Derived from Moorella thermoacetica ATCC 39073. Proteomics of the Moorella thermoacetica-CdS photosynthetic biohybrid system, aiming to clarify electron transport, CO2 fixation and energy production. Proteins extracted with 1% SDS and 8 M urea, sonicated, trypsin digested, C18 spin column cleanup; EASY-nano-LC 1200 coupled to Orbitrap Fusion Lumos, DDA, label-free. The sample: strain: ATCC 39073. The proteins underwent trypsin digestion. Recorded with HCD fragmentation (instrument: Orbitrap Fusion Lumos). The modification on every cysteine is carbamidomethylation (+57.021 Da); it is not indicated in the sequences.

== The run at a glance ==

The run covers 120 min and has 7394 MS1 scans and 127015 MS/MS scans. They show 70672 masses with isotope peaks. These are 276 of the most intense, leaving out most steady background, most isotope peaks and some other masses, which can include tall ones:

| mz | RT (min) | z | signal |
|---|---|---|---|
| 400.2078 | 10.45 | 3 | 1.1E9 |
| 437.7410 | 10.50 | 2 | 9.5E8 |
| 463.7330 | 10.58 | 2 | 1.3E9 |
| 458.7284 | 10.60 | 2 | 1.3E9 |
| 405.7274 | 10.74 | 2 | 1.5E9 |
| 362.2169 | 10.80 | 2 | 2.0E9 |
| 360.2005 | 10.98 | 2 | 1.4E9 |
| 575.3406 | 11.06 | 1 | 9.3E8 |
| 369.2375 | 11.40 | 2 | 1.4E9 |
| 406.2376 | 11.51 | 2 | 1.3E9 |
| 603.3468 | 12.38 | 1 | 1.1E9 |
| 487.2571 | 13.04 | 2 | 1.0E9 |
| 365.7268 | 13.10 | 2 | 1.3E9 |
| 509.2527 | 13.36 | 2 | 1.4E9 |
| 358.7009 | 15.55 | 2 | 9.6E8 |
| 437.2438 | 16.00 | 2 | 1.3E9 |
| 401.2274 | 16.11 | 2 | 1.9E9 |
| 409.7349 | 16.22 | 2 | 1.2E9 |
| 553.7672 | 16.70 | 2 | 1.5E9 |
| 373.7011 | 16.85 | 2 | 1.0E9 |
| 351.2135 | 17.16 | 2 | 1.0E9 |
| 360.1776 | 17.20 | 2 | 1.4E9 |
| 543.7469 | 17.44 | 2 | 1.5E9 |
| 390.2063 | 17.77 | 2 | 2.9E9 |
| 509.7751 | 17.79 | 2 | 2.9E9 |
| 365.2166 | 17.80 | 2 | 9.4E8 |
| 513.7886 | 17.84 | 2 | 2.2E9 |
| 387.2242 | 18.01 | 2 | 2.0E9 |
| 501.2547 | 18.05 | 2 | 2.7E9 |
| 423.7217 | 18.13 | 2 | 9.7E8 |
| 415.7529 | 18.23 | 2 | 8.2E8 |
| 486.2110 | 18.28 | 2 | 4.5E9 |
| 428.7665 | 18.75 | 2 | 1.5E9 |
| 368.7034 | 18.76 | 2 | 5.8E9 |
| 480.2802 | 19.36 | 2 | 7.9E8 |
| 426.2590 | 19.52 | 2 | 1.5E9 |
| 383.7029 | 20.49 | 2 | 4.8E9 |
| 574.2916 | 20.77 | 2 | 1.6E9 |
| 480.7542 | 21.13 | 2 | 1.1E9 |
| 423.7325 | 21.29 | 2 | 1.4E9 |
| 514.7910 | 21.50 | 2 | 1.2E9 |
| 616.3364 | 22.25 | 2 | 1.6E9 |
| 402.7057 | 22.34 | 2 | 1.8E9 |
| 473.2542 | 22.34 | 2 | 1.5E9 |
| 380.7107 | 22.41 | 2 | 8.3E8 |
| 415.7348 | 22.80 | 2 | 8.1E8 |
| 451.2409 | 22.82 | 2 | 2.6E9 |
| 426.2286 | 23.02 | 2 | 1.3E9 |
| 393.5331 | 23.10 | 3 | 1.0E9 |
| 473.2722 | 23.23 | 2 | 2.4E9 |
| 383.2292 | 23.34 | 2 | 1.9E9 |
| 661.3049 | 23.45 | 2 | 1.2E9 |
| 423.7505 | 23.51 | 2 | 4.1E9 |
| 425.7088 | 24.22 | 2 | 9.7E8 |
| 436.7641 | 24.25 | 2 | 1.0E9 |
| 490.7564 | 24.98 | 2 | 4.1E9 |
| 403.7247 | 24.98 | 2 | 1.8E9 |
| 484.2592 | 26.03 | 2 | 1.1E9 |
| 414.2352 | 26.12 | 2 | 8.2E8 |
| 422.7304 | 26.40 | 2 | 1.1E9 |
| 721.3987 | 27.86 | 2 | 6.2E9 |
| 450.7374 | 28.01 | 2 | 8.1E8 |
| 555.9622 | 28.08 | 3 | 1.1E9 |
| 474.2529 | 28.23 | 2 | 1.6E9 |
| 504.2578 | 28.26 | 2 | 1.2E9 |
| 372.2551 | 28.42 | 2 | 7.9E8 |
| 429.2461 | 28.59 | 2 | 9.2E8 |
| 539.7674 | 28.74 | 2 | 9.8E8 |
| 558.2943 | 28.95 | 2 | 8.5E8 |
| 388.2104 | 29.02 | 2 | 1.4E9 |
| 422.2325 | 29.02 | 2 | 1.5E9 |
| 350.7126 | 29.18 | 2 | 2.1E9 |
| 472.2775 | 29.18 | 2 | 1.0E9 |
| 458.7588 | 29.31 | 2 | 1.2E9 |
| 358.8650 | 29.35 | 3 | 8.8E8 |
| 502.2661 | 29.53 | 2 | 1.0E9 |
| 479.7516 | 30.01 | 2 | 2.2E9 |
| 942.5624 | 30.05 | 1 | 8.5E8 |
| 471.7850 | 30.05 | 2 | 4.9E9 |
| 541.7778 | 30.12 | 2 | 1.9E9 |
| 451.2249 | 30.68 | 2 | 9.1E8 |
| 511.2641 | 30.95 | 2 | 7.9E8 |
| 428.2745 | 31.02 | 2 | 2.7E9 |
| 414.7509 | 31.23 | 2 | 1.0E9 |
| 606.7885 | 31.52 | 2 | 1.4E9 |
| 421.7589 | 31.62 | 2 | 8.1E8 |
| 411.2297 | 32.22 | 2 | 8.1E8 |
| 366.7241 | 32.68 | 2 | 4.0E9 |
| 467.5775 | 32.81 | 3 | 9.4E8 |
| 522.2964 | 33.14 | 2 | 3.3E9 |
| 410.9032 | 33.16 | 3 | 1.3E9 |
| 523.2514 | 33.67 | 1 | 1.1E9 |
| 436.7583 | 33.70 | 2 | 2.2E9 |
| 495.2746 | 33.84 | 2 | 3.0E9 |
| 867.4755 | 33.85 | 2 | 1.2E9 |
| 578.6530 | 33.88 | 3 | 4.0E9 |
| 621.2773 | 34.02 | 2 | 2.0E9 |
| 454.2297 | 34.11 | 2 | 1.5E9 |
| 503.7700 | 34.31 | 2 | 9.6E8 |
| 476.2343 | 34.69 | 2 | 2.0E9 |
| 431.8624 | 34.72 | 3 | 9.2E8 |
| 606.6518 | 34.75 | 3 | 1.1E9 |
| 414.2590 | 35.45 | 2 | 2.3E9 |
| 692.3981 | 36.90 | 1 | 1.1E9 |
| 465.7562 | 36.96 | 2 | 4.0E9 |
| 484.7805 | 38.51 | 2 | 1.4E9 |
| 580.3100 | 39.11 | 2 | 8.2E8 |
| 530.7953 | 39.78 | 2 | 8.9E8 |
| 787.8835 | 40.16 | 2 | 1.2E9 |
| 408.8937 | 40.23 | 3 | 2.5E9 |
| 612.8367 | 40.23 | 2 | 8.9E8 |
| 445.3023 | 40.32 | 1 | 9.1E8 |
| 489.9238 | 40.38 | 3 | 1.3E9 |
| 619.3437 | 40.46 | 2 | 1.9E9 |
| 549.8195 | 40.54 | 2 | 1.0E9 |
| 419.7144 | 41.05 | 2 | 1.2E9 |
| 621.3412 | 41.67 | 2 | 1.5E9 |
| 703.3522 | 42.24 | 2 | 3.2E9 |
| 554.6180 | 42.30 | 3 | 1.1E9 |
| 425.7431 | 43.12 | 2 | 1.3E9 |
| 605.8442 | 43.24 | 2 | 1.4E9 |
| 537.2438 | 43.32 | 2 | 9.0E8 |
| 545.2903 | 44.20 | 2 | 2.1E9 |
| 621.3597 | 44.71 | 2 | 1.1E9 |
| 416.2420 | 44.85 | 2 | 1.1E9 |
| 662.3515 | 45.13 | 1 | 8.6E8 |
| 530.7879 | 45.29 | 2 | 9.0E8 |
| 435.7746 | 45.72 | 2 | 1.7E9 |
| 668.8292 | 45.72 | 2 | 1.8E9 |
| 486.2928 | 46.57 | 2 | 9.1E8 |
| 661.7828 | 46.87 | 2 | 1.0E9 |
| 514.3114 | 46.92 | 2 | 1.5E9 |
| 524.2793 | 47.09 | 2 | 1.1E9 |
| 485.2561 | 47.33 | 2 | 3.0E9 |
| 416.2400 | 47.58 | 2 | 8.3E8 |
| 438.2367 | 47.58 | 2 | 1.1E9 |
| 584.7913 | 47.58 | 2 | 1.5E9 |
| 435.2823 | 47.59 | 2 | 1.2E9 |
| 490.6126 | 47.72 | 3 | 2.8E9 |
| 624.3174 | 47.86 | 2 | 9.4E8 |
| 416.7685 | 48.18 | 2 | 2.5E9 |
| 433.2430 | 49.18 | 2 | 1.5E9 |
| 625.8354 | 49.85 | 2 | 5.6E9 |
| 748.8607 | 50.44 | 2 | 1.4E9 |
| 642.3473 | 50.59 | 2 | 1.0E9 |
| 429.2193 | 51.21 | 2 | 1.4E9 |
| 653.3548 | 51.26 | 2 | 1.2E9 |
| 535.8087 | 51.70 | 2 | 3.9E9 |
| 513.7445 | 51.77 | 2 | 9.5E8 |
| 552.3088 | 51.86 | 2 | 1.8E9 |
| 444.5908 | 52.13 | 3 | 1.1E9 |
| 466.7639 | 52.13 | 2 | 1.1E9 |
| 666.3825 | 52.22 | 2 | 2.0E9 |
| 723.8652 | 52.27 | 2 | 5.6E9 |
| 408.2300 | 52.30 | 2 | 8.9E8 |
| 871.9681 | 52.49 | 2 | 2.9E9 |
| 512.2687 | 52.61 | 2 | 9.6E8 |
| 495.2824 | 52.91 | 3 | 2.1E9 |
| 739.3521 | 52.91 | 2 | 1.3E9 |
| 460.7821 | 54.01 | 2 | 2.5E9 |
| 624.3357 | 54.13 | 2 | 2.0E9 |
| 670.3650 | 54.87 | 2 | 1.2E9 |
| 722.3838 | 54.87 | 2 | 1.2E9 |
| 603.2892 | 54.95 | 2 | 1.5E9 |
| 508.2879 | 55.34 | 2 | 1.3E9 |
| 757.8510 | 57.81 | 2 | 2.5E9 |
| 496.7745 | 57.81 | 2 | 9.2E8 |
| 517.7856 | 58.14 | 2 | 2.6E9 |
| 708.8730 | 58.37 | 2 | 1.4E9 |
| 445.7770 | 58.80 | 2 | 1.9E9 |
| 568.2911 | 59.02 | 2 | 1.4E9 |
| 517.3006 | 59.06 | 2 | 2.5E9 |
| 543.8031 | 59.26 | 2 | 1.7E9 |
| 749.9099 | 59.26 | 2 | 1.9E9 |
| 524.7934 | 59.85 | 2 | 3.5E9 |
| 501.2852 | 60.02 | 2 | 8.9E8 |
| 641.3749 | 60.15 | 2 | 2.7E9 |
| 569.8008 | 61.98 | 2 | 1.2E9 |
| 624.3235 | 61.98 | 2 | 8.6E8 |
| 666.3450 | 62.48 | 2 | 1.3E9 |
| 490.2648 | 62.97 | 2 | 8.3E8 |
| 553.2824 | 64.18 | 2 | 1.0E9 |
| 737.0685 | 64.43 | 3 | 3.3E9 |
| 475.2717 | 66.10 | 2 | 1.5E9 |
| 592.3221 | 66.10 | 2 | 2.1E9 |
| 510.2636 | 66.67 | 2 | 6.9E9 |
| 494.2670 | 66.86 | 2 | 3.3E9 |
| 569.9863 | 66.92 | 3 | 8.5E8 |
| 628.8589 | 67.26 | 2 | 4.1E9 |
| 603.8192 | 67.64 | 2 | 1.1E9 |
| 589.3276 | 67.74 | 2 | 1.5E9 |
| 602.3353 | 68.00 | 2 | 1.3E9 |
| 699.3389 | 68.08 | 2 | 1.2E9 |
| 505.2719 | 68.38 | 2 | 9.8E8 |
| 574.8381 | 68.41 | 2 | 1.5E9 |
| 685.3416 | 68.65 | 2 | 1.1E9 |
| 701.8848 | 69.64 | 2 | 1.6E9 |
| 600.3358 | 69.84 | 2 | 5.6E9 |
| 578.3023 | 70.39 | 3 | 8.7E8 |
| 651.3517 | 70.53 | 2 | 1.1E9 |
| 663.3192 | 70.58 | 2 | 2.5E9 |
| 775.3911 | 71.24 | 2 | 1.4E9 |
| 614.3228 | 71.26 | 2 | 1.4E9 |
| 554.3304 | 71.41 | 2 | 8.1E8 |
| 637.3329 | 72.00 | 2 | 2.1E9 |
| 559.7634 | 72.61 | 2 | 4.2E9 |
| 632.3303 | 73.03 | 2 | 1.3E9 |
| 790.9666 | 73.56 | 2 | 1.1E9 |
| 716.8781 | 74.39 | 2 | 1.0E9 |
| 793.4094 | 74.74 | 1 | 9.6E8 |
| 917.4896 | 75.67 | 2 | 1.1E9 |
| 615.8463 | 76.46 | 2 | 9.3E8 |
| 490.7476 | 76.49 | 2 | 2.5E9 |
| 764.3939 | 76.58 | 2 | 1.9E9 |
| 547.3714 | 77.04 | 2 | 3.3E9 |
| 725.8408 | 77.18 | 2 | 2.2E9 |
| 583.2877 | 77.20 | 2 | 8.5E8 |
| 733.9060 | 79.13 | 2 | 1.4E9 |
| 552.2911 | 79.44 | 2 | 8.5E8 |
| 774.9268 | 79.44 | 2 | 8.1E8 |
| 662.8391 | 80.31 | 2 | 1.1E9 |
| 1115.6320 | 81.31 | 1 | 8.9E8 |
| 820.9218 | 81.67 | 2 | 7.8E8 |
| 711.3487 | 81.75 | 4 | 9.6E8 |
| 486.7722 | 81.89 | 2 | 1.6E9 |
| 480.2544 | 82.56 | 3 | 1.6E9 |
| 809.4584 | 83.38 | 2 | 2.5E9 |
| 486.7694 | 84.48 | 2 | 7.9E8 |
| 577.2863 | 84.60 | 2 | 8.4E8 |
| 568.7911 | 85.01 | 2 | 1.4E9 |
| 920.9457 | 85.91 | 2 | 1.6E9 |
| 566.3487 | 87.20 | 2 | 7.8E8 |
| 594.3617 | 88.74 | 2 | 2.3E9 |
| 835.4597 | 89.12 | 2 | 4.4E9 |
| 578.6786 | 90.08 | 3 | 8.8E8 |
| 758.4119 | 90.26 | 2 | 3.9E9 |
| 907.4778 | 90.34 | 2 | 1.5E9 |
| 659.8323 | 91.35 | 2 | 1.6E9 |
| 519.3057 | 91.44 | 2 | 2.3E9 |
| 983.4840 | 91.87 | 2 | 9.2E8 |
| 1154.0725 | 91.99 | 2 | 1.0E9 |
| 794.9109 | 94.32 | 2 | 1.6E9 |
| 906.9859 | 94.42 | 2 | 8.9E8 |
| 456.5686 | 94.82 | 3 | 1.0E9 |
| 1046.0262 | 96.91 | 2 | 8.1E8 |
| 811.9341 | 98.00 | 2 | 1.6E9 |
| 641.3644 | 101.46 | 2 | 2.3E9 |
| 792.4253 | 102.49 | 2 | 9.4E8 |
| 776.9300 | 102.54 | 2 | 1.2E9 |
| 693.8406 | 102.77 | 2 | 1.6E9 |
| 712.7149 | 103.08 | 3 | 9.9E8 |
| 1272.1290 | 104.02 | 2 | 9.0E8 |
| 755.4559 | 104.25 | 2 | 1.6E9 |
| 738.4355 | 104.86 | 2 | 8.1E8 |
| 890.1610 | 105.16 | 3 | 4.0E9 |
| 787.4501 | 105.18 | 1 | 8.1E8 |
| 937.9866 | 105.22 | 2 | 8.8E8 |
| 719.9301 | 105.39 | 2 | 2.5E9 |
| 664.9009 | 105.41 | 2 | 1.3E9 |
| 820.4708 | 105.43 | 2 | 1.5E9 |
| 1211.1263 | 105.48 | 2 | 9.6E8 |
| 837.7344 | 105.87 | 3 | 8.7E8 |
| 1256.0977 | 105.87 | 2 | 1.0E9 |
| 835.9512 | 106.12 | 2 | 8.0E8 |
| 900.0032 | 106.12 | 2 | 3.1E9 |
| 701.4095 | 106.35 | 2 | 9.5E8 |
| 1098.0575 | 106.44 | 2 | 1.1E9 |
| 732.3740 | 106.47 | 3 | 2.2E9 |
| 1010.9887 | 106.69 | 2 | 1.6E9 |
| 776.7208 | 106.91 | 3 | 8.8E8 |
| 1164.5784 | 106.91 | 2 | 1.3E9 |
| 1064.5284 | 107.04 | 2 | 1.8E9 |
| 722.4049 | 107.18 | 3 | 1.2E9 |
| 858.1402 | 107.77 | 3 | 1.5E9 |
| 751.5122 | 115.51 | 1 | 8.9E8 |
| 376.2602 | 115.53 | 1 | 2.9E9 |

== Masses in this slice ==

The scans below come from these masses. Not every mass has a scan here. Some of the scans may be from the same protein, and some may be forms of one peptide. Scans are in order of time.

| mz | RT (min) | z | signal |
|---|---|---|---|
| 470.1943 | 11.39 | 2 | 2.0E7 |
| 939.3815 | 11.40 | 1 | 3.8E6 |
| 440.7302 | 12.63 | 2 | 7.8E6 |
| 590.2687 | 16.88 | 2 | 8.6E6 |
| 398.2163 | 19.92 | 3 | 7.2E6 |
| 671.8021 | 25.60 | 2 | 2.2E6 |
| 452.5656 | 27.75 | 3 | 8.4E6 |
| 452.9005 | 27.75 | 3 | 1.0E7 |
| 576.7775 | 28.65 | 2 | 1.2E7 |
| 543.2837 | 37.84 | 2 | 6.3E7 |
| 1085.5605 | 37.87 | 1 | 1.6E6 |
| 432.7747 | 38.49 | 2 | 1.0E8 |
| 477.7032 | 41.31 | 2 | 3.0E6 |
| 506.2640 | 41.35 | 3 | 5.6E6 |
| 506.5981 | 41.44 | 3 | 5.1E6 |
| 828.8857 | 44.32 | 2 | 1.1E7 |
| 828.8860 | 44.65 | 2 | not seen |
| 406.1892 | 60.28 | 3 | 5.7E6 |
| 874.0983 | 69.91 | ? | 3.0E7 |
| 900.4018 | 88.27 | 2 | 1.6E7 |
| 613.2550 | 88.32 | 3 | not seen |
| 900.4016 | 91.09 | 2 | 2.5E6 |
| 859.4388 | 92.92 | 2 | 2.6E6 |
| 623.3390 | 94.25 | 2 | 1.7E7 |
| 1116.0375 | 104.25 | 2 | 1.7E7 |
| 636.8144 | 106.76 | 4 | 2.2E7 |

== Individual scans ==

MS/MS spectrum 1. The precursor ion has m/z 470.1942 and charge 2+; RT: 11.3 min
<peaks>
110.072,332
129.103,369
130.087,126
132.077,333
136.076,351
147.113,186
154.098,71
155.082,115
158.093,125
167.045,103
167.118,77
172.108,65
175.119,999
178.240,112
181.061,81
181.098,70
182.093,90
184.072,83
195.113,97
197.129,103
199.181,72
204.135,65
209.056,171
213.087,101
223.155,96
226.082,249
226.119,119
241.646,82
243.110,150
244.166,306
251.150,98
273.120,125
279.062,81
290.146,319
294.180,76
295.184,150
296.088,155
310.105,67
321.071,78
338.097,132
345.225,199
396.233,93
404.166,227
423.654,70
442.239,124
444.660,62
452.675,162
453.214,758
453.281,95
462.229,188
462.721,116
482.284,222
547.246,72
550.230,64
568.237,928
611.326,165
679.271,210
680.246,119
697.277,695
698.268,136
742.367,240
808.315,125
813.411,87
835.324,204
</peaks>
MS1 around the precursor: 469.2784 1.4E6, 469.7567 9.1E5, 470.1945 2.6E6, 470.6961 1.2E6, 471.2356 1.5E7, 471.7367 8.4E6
Call: NQEDYDR
Conf.: 99%
Assignments:
* 175.119 = y1
* 290.146 = y2
* 453.214 = y3
* 568.237 = y4
* 697.277 = y5
* 243.110 = b2
* 158.093 = y1-NH3
* 273.120 = y2-NH3
* 550.230 = y4-H2O
* 679.271 = y5-H2O
* 680.246 = y5-NH3
* 808.315 = y6-NH3
* 404.166 = y6-H2O++
* 226.082 = b2-NH3
* 136.076 = Y immonium

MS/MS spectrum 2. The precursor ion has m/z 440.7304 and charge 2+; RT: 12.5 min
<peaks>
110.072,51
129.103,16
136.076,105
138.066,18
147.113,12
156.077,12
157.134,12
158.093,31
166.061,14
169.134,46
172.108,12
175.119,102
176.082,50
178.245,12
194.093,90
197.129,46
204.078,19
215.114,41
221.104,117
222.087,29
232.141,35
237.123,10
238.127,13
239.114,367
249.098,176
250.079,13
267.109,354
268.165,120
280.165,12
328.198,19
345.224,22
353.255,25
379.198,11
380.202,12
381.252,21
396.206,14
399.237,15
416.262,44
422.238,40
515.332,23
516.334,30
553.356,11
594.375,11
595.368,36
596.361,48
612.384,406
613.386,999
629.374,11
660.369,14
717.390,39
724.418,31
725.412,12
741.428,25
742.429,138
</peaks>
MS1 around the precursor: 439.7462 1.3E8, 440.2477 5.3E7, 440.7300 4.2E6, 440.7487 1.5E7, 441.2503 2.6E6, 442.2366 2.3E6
Call: YGGTNQIK
Conf.: 55%
Assignments:
* 147.113 = y1
* 660.369 = y6
* 717.390 = y7
* 129.103 = y1-H2O
* 136.076 = Y immonium
Likely interfering peptide: HEPVAIGR, 2+, precursor 439.75. Ions: y1 175.119, y2 232.141, b2 267.109, y3 345.224, y4 416.262, y5 515.332, y6 612.384, y7 741.428

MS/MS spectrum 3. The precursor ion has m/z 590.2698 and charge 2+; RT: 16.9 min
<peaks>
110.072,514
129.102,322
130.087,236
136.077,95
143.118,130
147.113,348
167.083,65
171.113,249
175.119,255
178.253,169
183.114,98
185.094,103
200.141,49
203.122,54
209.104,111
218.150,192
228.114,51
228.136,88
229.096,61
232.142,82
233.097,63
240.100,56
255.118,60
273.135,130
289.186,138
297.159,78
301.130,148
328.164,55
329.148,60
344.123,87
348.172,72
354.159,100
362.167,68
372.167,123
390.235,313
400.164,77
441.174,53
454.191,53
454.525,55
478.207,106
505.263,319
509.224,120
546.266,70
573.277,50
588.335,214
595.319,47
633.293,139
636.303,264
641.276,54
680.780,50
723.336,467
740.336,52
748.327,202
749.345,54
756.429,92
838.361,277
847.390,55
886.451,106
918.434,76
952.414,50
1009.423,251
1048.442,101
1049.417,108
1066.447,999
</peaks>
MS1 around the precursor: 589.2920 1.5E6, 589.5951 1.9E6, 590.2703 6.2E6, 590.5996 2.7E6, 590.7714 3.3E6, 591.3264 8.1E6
Call: IGGNDSMDTAAK
Conf.: 99%
Assignments:
* 147.113 = y1
* 218.150 = y2
* 289.186 = y3
* 390.235 = y4
* 505.263 = y5
* 636.303 = y6
* 723.336 = y7
* 362.167 = y7++
* 838.361 = y8
* 952.414 = y9
* 1009.423 = y10
* 1066.447 = y11
* 171.113 = b2
* 228.136 = b3
* 129.102 = y1-H2O
* 130.087 = y1-NH3
* 1048.442 = y11-H2O
* 1049.417 = y11-NH3
* 143.118 = a2
* 200.141 = a3
* 229.096 = GGN internal
* 344.123 = GGND internal

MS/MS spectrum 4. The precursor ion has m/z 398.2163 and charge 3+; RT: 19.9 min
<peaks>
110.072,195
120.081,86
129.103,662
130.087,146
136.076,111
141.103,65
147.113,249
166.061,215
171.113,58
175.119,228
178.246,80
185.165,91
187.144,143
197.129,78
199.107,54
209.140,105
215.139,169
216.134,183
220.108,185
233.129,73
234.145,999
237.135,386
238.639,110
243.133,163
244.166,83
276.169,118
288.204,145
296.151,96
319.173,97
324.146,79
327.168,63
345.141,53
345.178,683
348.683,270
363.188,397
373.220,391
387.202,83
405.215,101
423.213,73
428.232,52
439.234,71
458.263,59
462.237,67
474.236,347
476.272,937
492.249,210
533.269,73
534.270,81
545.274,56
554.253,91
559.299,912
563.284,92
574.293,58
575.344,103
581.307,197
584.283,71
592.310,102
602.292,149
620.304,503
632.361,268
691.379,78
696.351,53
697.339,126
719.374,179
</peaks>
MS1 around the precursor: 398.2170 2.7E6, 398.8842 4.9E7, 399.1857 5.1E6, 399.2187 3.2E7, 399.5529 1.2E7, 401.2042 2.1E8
Call: unidentified

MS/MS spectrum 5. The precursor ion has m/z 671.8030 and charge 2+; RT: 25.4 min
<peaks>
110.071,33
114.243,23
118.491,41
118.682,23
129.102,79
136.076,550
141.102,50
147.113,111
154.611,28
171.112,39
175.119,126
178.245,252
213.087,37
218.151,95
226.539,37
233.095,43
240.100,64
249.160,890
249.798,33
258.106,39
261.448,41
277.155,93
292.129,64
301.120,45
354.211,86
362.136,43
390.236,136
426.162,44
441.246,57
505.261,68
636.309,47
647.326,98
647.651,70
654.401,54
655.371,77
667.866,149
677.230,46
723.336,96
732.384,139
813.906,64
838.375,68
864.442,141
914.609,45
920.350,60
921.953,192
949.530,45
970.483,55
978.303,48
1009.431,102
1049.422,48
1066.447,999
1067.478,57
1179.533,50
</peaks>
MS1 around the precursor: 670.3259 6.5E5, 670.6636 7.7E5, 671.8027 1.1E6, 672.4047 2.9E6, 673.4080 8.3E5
Against scan 3, the neutral mass is about 163.07 Da heavier. Recurring here: scan 3's y1, y2, y4, y5, y6, y7, y10 and y11.
Call: YIGGNDSMDTAAK
Conf.: 99%
Assignments:
* 147.113 = y1
* 218.151 = y2
* 390.236 = y4
* 505.261 = y5
* 636.309 = y6
* 723.336 = y7
* 1009.431 = y10
* 1066.447 = y11
* 1179.533 = y12
* 277.155 = b2
* 129.102 = y1-H2O
* 1049.422 = y11-NH3
* 249.160 = a2
* 171.112 = IG internal
* 136.076 = Y immonium

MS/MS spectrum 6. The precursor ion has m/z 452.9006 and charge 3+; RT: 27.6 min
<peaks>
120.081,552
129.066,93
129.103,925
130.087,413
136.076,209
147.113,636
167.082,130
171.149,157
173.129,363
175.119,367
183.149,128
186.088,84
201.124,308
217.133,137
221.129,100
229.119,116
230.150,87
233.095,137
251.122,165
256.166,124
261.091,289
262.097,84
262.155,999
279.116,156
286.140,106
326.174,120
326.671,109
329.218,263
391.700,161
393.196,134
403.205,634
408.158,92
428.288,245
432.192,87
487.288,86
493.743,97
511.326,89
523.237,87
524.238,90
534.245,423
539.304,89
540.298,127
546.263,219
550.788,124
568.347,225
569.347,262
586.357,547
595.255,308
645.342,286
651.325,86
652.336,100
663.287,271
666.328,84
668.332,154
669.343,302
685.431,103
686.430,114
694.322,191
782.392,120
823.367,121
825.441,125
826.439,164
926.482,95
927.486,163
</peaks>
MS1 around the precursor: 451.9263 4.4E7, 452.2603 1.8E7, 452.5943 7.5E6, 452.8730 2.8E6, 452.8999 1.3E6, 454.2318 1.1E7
Call: AGQLGFHVQQDR with an M+1 precursor
Conf.: 80%
Assignments:
* 175.119 = y1
* 546.263 = y4
* 782.392 = y6
* 391.700 = y6++
* 493.743 = y8++
* 129.066 = b2
* 120.081 = F immonium

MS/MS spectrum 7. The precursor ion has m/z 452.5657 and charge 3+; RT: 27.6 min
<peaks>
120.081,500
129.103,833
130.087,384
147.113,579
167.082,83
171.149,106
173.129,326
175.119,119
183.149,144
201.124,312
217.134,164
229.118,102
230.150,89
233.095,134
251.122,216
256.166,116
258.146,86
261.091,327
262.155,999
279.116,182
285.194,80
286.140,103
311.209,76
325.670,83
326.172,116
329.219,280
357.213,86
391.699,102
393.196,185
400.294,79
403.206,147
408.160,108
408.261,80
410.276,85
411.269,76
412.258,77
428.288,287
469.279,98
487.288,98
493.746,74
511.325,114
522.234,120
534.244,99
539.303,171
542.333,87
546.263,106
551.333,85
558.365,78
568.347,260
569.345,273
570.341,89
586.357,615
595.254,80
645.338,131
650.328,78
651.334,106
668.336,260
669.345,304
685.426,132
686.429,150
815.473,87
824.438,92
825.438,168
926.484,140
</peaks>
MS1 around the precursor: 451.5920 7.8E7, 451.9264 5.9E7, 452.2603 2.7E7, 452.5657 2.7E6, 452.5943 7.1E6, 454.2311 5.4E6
Call: AGQLGFHVQQDR
Conf.: 80%
Assignments:
* 175.119 = y1
* 546.263 = y4
* 645.338 = y5
* 391.699 = y6++
* 493.746 = y8++
* 120.081 = F immonium

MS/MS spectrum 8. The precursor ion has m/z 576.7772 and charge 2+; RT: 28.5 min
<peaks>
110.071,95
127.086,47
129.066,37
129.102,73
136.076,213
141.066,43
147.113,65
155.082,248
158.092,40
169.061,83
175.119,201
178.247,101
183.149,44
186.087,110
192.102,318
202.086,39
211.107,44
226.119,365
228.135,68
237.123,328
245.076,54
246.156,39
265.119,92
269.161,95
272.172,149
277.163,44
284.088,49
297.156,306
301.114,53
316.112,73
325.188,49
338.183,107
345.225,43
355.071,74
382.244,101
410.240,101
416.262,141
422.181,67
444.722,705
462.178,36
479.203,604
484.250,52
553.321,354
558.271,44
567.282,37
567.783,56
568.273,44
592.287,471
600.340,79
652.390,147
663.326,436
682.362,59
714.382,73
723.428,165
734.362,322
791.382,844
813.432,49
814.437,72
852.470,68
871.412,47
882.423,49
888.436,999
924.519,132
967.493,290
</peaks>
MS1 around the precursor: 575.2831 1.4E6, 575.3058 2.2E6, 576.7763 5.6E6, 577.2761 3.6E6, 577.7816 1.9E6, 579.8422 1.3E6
Call: YTPGAALGSCR
Conf.: 99%
Assignments:
* 175.119 = y1
* 422.181 = y3
* 479.203 = y4
* 592.287 = y5
* 663.326 = y6
* 734.362 = y7
* 791.382 = y8
* 888.436 = y9
* 444.722 = y9++
* 265.119 = b2
* 158.092 = y1-NH3
* 462.178 = y4-NH3
* 871.412 = y9-NH3
* 237.123 = a2
* 127.086 = PG-CO internal
* 129.066 = GA internal
* 155.082 = PG internal
* 226.119 = PGA internal
* 297.156 = PGAA internal
* 410.240 = PGAAL internal
* 136.076 = Y immonium

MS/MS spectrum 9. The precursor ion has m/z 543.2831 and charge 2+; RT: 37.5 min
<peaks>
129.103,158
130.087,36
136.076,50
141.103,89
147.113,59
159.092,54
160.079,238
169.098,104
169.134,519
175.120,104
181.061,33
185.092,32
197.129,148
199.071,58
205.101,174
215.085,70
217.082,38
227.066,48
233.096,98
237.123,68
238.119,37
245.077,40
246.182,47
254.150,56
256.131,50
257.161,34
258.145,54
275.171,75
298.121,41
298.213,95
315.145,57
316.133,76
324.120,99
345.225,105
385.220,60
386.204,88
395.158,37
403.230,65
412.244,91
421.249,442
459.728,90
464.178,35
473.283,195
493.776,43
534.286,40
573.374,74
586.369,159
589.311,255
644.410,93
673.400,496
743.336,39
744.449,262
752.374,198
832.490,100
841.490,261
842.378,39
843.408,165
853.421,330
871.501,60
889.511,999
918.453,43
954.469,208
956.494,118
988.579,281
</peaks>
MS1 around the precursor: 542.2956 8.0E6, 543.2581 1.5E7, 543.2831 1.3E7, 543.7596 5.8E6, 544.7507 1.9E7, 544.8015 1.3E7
Call: EDPASIQGLR
Conf.: 99%
Assignments:
* 175.120 = y1
* 345.225 = y3
* 473.283 = y4
* 586.369 = y5
* 673.400 = y6
* 841.490 = y8
* 421.249 = y8++
* 245.077 = b2
* 412.244 = y8-H2O++
* 227.066 = b2-H2O
* 324.120 = b3-H2O
* 395.158 = b4-H2O
* 217.082 = a2
* 238.119 = PAS-H2O internal
* 256.131 = PAS internal
* 386.204 = SIQG internal
Likely interfering peptide: MTTYWQQK, 2+, precursor 543.26. Ions: y1 147.113, b2 233.096, y2 275.171, y3 403.230, y4 589.311, y5 752.374, y6 853.421, y7 954.469

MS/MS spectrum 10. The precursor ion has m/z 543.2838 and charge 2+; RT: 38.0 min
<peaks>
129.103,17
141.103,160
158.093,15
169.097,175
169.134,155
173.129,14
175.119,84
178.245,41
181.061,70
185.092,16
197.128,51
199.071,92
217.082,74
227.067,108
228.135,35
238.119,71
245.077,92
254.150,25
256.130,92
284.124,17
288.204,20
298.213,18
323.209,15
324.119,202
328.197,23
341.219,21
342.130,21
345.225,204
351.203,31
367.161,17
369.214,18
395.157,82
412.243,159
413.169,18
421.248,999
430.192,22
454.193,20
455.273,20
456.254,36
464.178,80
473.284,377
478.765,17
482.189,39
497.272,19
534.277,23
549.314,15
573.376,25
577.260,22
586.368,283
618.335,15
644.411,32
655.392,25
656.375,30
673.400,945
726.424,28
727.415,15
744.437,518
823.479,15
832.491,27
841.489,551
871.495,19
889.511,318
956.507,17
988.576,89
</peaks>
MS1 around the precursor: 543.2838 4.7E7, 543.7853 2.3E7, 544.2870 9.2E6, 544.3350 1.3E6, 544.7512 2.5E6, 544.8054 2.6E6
Same precursor as scan 9 and at about the same time. The peaks in common include that scan's b2, y1, y3, y4, y5, y6, y8 and y8++.
Call: EDPASIQGLR
Conf.: 99%
Assignments:
* 175.119 = y1
* 288.204 = y2
* 345.225 = y3
* 473.284 = y4
* 586.368 = y5
* 673.400 = y6
* 744.437 = y7
* 841.489 = y8
* 421.248 = y8++
* 478.765 = y9++
* 245.077 = b2
* 342.130 = b3
* 413.169 = b4
* 158.093 = y1-NH3
* 328.197 = y3-NH3
* 455.273 = y4-H2O
* 456.254 = y4-NH3
* 655.392 = y6-H2O
* 656.375 = y6-NH3
* 726.424 = y7-H2O
* 727.415 = y7-NH3
* 823.479 = y8-H2O
* 412.243 = y8-H2O++
* 227.067 = b2-H2O
* 324.119 = b3-H2O
* 395.157 = b4-H2O
* 482.189 = b5-H2O
* 217.082 = a2
* 534.277 = parent-H2O++
* 141.103 = PA-CO internal
* 169.097 = PA internal
* 238.119 = PAS-H2O internal
* 256.130 = PAS internal
* 284.124 = DPA internal
* 369.214 = PASI internal
* 497.272 = PASIQ internal

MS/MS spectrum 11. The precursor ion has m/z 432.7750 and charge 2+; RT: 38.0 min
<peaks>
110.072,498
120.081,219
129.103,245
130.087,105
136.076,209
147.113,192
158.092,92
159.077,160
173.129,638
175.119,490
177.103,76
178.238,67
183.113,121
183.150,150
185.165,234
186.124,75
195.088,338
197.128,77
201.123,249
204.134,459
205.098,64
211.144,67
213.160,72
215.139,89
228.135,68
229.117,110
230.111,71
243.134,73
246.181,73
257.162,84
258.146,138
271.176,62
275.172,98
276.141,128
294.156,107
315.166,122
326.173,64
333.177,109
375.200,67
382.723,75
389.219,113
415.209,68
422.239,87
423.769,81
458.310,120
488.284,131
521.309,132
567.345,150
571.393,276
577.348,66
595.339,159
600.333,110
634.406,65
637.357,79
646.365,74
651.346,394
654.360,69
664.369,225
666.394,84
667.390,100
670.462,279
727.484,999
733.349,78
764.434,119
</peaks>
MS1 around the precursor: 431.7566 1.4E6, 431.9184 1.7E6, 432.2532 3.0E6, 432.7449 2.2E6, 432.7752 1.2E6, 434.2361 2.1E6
Call: HGVLGILR
Conf.: 99%
Assignments:
* 175.119 = y1
* 458.310 = y4
* 571.393 = y5
* 670.462 = y6
* 727.484 = y7
* 195.088 = b2
* 294.156 = b3
* 577.348 = b6
* 158.092 = y1-NH3
* 271.176 = y2-NH3
* 423.769 = parent-H2O++
* 110.072 = H immonium

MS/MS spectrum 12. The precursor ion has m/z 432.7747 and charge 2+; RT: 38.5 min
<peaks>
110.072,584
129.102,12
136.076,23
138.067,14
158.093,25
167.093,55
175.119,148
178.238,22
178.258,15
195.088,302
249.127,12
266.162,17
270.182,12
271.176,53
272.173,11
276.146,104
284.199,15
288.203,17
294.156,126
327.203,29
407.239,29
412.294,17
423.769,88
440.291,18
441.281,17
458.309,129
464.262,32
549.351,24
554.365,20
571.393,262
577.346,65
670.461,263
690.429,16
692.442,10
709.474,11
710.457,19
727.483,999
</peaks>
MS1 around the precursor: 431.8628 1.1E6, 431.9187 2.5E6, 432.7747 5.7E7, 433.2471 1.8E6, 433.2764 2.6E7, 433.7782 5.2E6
The same precursor as scan 11 and at about the same time. Recurring here: that scan's b2, b3, b6, y1, y4, y5, y6 and y7.
Call: HGVLGILR
Conf.: 99%
Assignments:
* 175.119 = y1
* 288.203 = y2
* 458.309 = y4
* 571.393 = y5
* 670.461 = y6
* 727.483 = y7
* 195.088 = b2
* 294.156 = b3
* 407.239 = b4
* 464.262 = b5
* 577.346 = b6
* 690.429 = b7
* 158.093 = y1-NH3
* 271.176 = y2-NH3
* 441.281 = y4-NH3
* 554.365 = y5-NH3
* 710.457 = y7-NH3
* 276.146 = b3-H2O
* 167.093 = a2
* 266.162 = a3
* 549.351 = a6
* 423.769 = parent-H2O++
* 270.182 = GVL internal
* 284.199 = LGI internal
* 327.203 = GVLG internal
* 110.072 = H immonium

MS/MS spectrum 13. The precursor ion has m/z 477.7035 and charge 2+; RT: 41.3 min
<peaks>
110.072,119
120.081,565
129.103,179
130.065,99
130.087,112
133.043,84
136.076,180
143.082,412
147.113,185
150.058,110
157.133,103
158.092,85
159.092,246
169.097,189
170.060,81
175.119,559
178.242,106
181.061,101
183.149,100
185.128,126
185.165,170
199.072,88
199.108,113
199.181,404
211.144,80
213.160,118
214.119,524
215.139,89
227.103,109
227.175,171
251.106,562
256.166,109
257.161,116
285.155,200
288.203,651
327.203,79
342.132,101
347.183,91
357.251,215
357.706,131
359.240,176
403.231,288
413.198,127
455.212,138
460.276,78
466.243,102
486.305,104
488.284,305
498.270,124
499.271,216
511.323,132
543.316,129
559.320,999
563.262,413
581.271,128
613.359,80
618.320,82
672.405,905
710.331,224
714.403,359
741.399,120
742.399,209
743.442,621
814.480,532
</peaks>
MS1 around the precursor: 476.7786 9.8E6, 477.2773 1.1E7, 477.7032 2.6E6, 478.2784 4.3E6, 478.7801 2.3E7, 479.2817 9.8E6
Call: EDFCDLR
Conf.: 99%
Assignments:
* 175.119 = y1
* 288.203 = y2
* 403.231 = y3
* 563.262 = y4
* 710.331 = y5
* 158.092 = y1-NH3
* 120.081 = F immonium
* 133.043 = C(cam) immonium

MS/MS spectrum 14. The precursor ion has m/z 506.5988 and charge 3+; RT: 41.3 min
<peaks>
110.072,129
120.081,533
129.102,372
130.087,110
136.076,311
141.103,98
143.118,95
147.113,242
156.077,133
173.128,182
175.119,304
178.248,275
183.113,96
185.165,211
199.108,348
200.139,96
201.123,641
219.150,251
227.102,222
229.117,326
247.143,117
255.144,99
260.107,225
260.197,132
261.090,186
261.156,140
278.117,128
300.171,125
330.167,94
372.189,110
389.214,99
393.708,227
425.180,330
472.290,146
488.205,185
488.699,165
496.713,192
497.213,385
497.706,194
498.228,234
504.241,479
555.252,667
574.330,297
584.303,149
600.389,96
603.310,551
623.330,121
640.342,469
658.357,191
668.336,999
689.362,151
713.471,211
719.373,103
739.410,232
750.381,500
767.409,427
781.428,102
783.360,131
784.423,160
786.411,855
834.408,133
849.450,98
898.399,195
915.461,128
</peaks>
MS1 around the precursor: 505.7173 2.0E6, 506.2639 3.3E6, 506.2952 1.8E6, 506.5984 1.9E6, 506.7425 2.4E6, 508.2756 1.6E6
Call: RPEDGIVFVDQNK with an M+1 precursor
Conf.: 99%
Assignments:
* 147.113 = y1
* 261.156 = y2
* 389.214 = y3
* 504.241 = y4
* 603.310 = y5
* 750.381 = y6
* 849.450 = y7
* 498.228 = b4
* 555.252 = b5
* 668.336 = b6
* 767.409 = b7
* 129.102 = y1-H2O
* 130.087 = y1-NH3
* 372.189 = y3-NH3
* 640.342 = a6
* 739.410 = a7
* 120.081 = F immonium

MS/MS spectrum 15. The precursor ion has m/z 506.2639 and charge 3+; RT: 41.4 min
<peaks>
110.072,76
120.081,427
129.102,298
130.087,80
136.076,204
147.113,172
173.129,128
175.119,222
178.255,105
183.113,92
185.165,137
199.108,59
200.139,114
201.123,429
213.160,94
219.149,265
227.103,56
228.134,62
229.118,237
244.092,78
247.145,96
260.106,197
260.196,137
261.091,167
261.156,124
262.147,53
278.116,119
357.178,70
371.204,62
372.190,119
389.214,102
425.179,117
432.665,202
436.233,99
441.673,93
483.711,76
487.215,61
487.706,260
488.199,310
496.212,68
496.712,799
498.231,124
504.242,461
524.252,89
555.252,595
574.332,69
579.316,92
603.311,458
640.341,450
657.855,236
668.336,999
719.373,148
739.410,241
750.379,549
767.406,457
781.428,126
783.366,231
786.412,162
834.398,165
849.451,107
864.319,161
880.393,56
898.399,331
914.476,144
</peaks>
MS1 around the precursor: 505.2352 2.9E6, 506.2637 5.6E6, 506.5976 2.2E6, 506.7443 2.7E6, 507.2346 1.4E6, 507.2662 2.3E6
Call: RPEDGIVFVDQNK
Conf.: 99%
Assignments:
* 147.113 = y1
* 261.156 = y2
* 389.214 = y3
* 504.242 = y4
* 603.311 = y5
* 750.379 = y6
* 849.451 = y7
* 498.231 = b4
* 555.252 = b5
* 668.336 = b6
* 767.406 = b7
* 914.476 = b8
* 129.102 = y1-H2O
* 130.087 = y1-NH3
* 371.204 = y3-H2O
* 372.190 = y3-NH3
* 487.215 = y4-NH3
* 640.341 = a6
* 739.410 = a7
* 120.081 = F immonium

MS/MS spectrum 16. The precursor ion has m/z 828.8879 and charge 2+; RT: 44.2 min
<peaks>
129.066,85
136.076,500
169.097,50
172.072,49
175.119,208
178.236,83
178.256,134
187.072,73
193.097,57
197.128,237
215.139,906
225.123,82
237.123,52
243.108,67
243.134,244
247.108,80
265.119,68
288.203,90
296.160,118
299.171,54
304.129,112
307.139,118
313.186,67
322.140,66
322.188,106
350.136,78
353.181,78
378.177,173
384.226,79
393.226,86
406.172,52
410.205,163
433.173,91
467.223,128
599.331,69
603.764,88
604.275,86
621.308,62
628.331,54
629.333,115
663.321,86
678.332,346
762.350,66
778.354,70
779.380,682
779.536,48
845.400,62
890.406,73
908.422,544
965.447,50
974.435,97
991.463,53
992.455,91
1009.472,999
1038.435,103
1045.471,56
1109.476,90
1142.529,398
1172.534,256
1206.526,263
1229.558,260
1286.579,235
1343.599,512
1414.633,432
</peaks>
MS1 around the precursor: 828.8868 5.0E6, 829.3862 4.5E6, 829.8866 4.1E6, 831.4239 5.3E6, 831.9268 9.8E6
Call: EIAGGGYTETGNNAFR
Conf.: 99%
Assignments:
* 175.119 = y1
* 322.188 = y2
* 393.226 = y3
* 621.308 = y5
* 678.332 = y6
* 779.380 = y7
* 908.422 = y8
* 1009.472 = y9
* 1172.534 = y10
* 1229.558 = y11
* 1286.579 = y12
* 1343.599 = y13
* 1414.633 = y14
* 243.134 = b2
* 762.350 = y7-NH3
* 890.406 = y8-H2O
* 991.463 = y9-H2O
* 225.123 = b2-H2O
* 296.160 = b3-H2O
* 353.181 = b4-H2O
* 410.205 = b5-H2O
* 467.223 = b6-H2O
* 215.139 = a2
* 129.066 = AG internal
* 172.072 = GN internal
* 237.123 = YT-CO internal
* 243.108 = AGGG internal
* 247.108 = YT-H2O internal
* 265.119 = YT internal
* 299.171 = IAGG internal
* 304.129 = GYT-H2O internal
* 322.140 = GYT internal
* 136.076 = Y immonium
Likely interfering peptide: EGYTPAEMDQVM[+15.9949]NR, 2+, precursor 828.85. Ions: b2 187.072, b3 350.136, y5 663.321, y6 778.354, y8 1038.435, y9 1109.476, y10 1206.526

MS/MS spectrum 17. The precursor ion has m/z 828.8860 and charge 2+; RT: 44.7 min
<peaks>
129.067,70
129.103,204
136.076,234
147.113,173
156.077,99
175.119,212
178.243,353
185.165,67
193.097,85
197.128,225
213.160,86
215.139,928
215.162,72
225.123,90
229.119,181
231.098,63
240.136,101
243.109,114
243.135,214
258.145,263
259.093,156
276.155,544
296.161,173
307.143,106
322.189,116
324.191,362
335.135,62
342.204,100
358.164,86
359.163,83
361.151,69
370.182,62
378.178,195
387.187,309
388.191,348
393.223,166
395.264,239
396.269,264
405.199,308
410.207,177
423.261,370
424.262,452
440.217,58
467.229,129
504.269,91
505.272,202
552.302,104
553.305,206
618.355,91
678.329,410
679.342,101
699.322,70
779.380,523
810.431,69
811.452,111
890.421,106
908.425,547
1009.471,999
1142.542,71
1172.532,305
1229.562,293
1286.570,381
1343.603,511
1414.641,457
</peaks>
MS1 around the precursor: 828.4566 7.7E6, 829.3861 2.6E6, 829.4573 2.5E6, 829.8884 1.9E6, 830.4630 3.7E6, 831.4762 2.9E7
The same precursor as scan 16 and at about the same time. Recurring here: that scan's y7, y8, y9, y10, y11, y12, y13 and y14.
Call: EIAGGGYTETGNNAFR
Conf.: 99%
Assignments:
* 175.119 = y1
* 322.189 = y2
* 393.223 = y3
* 678.329 = y6
* 779.380 = y7
* 908.425 = y8
* 1009.471 = y9
* 1172.532 = y10
* 1229.562 = y11
* 1286.570 = y12
* 1343.603 = y13
* 1414.641 = y14
* 243.135 = b2
* 890.421 = y8-H2O
* 225.123 = b2-H2O
* 296.161 = b3-H2O
* 410.207 = b5-H2O
* 467.229 = b6-H2O
* 215.139 = a2
* 129.067 = AG internal
* 231.098 = TE internal
* 243.109 = AGGG internal
* 335.135 = GGGY internal
* 136.076 = Y immonium

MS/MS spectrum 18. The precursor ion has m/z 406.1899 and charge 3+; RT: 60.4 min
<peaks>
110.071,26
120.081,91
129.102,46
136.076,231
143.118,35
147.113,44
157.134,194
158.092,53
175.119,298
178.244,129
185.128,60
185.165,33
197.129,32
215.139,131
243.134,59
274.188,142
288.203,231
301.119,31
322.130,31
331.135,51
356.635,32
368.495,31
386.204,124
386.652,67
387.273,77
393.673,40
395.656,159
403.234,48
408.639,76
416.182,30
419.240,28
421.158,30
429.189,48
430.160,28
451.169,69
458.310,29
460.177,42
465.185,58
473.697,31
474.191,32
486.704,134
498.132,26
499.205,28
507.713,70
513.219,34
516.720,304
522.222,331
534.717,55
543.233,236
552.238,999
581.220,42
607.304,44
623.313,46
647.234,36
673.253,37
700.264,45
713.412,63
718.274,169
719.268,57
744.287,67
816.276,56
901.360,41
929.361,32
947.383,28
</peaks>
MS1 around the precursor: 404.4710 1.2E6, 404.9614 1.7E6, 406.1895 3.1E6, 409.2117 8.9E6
Call: LALEEGYDLR with a calcium ion in place of two protons (+37.947 Da); the site is not settled
Conf.: 90%
Assignments:
* 175.119 = y1
* 288.203 = y2
* 403.234 = y3
* 623.313 = y5
* 395.656 = y6++
* 460.177 = y7++
* 516.720 = y8++
* 552.238 = y9++
* 368.495 = y9+++
* 185.128 = b2
* 929.361 = b8
* 158.092 = y1-NH3
* 386.204 = y3-NH3
* 386.652 = y6-H2O++
* 451.169 = y7-H2O++
* 507.713 = y8-H2O++
* 543.233 = y9-H2O++
* 157.134 = a2
* 901.360 = a8
* 215.139 = LE-CO internal
* 243.134 = LE internal
* 136.076 = Y immonium

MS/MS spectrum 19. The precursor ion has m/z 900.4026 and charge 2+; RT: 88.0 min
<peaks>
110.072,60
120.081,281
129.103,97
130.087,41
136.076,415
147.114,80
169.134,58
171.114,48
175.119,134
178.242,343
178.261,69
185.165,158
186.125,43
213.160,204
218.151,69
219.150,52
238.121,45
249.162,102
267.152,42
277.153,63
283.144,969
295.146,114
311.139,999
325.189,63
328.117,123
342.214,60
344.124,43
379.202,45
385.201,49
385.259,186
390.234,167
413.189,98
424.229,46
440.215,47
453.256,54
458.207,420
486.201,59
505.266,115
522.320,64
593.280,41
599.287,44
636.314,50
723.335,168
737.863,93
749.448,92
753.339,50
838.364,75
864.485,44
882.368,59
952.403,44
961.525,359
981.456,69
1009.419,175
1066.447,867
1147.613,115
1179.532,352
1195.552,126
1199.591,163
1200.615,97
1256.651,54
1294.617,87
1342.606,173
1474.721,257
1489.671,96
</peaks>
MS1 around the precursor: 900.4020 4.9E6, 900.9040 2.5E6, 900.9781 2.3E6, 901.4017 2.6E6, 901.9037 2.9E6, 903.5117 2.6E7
Relative to scan 5, the neutral mass is about 457.20 Da heavier. Recurring here: that scan's y2, y4, y5, y6, y7, y10, y11 and y12.
Call: YFFYIGGNDSMDTAAK
Conf.: 99%
Assignments:
* 147.114 = y1
* 218.151 = y2
* 390.234 = y4
* 505.266 = y5
* 636.314 = y6
* 723.335 = y7
* 838.364 = y8
* 952.403 = y9
* 1009.419 = y10
* 1066.447 = y11
* 1179.532 = y12
* 1342.606 = y13
* 1489.671 = y14
* 311.139 = b2
* 458.207 = b3
* 129.103 = y1-H2O
* 130.087 = y1-NH3
* 283.144 = a2
* 171.114 = IG internal
* 249.162 = YI-CO internal
* 267.152 = FF-CO internal
* 277.153 = YI internal
* 295.146 = FF internal
* 120.081 = F immonium
* 136.076 = Y immonium

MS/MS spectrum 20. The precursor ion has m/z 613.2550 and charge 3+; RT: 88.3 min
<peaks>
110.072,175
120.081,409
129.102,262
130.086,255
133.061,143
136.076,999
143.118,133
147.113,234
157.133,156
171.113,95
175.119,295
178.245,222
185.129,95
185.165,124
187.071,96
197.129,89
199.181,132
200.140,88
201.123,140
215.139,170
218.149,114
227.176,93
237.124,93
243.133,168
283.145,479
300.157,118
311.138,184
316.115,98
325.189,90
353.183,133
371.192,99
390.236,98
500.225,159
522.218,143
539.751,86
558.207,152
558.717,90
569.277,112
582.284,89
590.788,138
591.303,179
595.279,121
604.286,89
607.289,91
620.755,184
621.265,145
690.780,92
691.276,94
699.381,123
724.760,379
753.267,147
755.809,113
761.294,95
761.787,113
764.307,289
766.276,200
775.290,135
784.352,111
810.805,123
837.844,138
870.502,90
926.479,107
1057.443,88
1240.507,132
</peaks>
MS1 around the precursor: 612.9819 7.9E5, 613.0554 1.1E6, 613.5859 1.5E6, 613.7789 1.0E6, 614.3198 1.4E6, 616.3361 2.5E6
Call: YFFYIGGNDSMDTAAK with a potassium ion in place of a proton (+37.956 Da); the site is not settled
Conf.: 40%
Assignments:
* 147.113 = y1
* 218.149 = y2
* 390.236 = y4
* 690.780 = y13++
* 764.307 = y14++
* 837.844 = y15++
* 311.138 = b2
* 621.265 = b4
* 129.102 = y1-H2O
* 130.086 = y1-NH3
* 200.140 = y2-H2O
* 201.123 = y2-NH3
* 755.809 = y14-NH3++
* 283.145 = a2
* 120.081 = F immonium
* 136.076 = Y immonium
* 691.276 = y13++ isotope

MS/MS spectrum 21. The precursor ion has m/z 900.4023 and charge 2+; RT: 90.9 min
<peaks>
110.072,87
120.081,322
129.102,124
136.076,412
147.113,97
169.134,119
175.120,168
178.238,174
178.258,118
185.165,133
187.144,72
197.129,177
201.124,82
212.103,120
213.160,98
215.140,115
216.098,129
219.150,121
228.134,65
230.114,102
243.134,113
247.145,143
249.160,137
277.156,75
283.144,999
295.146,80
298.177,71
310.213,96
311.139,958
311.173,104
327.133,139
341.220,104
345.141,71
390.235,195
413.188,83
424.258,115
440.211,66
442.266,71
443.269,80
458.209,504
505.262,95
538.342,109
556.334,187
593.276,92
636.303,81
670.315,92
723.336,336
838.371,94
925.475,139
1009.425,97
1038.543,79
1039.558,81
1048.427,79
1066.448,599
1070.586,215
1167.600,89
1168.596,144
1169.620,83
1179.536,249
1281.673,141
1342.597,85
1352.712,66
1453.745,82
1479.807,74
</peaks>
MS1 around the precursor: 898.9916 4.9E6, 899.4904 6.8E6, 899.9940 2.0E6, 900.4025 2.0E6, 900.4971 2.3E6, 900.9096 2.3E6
The same precursor as scan 19, but 3 min later. Shared peaks include that scan's y4, y5, y6, y7, y10, y11, y12 and y13.
Call: YFFYIGGNDSMDTAAK
Conf.: 99%
Assignments:
* 147.113 = y1
* 390.235 = y4
* 505.262 = y5
* 636.303 = y6
* 723.336 = y7
* 1009.425 = y10
* 1066.448 = y11
* 1179.536 = y12
* 1342.597 = y13
* 311.139 = b2
* 458.209 = b3
* 129.102 = y1-H2O
* 201.124 = y2-NH3
* 283.144 = a2
* 228.134 = IGG internal
* 249.160 = YI-CO internal
* 277.156 = YI internal
* 295.146 = FF internal
* 120.081 = F immonium
* 136.076 = Y immonium

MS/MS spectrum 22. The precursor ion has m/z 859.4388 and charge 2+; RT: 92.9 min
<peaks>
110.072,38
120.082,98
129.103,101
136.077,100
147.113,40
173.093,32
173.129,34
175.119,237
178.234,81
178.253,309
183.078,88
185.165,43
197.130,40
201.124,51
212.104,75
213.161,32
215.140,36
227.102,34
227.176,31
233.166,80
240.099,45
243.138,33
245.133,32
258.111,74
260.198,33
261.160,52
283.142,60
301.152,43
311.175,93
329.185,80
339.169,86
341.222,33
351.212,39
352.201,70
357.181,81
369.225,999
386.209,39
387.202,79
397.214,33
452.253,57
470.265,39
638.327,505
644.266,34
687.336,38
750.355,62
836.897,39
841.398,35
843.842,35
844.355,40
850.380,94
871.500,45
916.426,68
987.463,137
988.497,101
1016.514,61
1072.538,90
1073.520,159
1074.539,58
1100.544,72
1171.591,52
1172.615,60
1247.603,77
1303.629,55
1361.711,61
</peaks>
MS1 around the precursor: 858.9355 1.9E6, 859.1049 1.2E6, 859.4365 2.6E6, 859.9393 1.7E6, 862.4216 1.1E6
Call: no confident match
Several fragments fit a peptide of similar m/z: EAGVLFIAYDPGDPPR, 2+, precursor 858.94. Ions: y1 175.119, y3 369.225, b5 470.265, y6 638.327, y10 1100.544, y11 1247.603

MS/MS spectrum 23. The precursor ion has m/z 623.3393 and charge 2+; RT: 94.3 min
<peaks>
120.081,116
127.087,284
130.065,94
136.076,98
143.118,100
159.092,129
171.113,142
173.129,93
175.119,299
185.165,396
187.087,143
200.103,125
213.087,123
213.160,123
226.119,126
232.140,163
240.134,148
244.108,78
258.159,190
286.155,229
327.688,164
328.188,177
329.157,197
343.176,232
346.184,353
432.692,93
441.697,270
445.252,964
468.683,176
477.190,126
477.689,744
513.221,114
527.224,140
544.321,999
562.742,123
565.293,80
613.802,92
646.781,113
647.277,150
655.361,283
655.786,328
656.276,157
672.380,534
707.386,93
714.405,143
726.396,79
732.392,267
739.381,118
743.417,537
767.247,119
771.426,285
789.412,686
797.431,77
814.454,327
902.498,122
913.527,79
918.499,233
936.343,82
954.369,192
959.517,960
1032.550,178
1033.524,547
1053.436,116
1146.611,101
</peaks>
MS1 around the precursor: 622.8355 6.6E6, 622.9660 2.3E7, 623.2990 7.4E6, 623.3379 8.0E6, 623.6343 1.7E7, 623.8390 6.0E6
Call: VLDFGPLDELK
Conf.: 90%
Assignments:
* 714.405 = y6
* 771.426 = y7
* 918.499 = y8
* 1033.524 = y9
* 1146.611 = y10
* 213.160 = b2
* 328.188 = b3
* 565.293 = y10-NH3++
* 185.165 = a2
* 120.081 = F immonium
Likely interfering peptide: VWGIGPVVMMR, 2+, precursor 622.84. Ions: y1 175.119, b2 286.155, b3 343.176, y6 732.392, y7 789.412, y8 902.498, y9 959.517

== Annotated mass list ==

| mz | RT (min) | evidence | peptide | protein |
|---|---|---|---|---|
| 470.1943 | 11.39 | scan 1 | NQEDYDR | pfp |
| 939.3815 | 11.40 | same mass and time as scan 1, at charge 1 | NQEDYDR | pfp |
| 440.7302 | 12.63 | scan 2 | YGGTNQIK (uncertain) | 4Fe-4S ferredoxin, iron-sulfur binding protein (Q2RIP1), if the peptide is right |
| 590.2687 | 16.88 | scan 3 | IGGNDSMDTAAK | pfp |
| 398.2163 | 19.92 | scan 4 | unknown | - |
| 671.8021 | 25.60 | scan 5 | YIGGNDSMDTAAK | pfp |
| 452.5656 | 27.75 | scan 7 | AGQLGFHVQQDR (uncertain) | 4Fe-4S ferredoxin, iron-sulfur binding protein (Q2RIP1), if the peptide is right |
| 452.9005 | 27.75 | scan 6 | AGQLGFHVQQDR with an M+1 precursor (uncertain) | 4Fe-4S ferredoxin, iron-sulfur binding protein (Q2RIP1), if the peptide is right |
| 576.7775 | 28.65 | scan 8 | YTPGAALGSCR | pfp |
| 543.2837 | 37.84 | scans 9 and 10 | EDPASIQGLR | pfp |
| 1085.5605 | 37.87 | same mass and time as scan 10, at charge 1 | EDPASIQGLR | pfp |
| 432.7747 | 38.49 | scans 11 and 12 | HGVLGILR | pfp |
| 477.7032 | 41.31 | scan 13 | EDFCDLR | pfp |
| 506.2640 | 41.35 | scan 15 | RPEDGIVFVDQNK | 4Fe-4S ferredoxin, iron-sulfur binding protein (Q2RIP1) |
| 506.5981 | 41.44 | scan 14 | RPEDGIVFVDQNK with an M+1 precursor | 4Fe-4S ferredoxin, iron-sulfur binding protein (Q2RIP1) |
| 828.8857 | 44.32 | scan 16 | EIAGGGYTETGNNAFR | 4Fe-4S ferredoxin, iron-sulfur binding protein (Q2RIP1) |
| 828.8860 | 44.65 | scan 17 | EIAGGGYTETGNNAFR | 4Fe-4S ferredoxin, iron-sulfur binding protein (Q2RIP1) |
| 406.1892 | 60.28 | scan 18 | LALEEGYDLR plus a calcium ion in place of two protons (+37.947 Da), site not determined | pfp |
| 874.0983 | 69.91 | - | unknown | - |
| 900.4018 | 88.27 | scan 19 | YFFYIGGNDSMDTAAK | pfp |
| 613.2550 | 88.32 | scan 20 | YFFYIGGNDSMDTAAK plus a potassium ion in place of a proton (+37.956 Da), site not determined (only a guess) | pfp, if the peptide is right |
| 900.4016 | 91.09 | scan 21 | YFFYIGGNDSMDTAAK | pfp |
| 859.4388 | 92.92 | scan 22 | unknown | - |
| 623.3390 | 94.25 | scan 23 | VLDFGPLDELK | 4Fe-4S ferredoxin, iron-sulfur binding protein (Q2RIP1) |
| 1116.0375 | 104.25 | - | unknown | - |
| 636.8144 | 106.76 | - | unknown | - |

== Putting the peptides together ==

- Scans 1, 3, 5, 8, 9, 10, 11, 12, 13, 18, 19 and 21: 9 peptides of Pyrophosphate--fructose 6-phosphate 1-phosphotransferase (pfp, Q2RJ41). These scans cover residues 43-57, 59-79, 84-90, 102-117 and 121-130 of its 409 residues. Scan 20 may belong here too.
- Scans 14, 15, 16, 17 and 23: 3 peptides of 4Fe-4S ferredoxin, iron-sulfur binding protein (Moth_1385, Q2RIP1). These scans cover residues 41-56, 88-100 and 151-161 of its 195 residues. Scans 2, 6 and 7 may belong here too.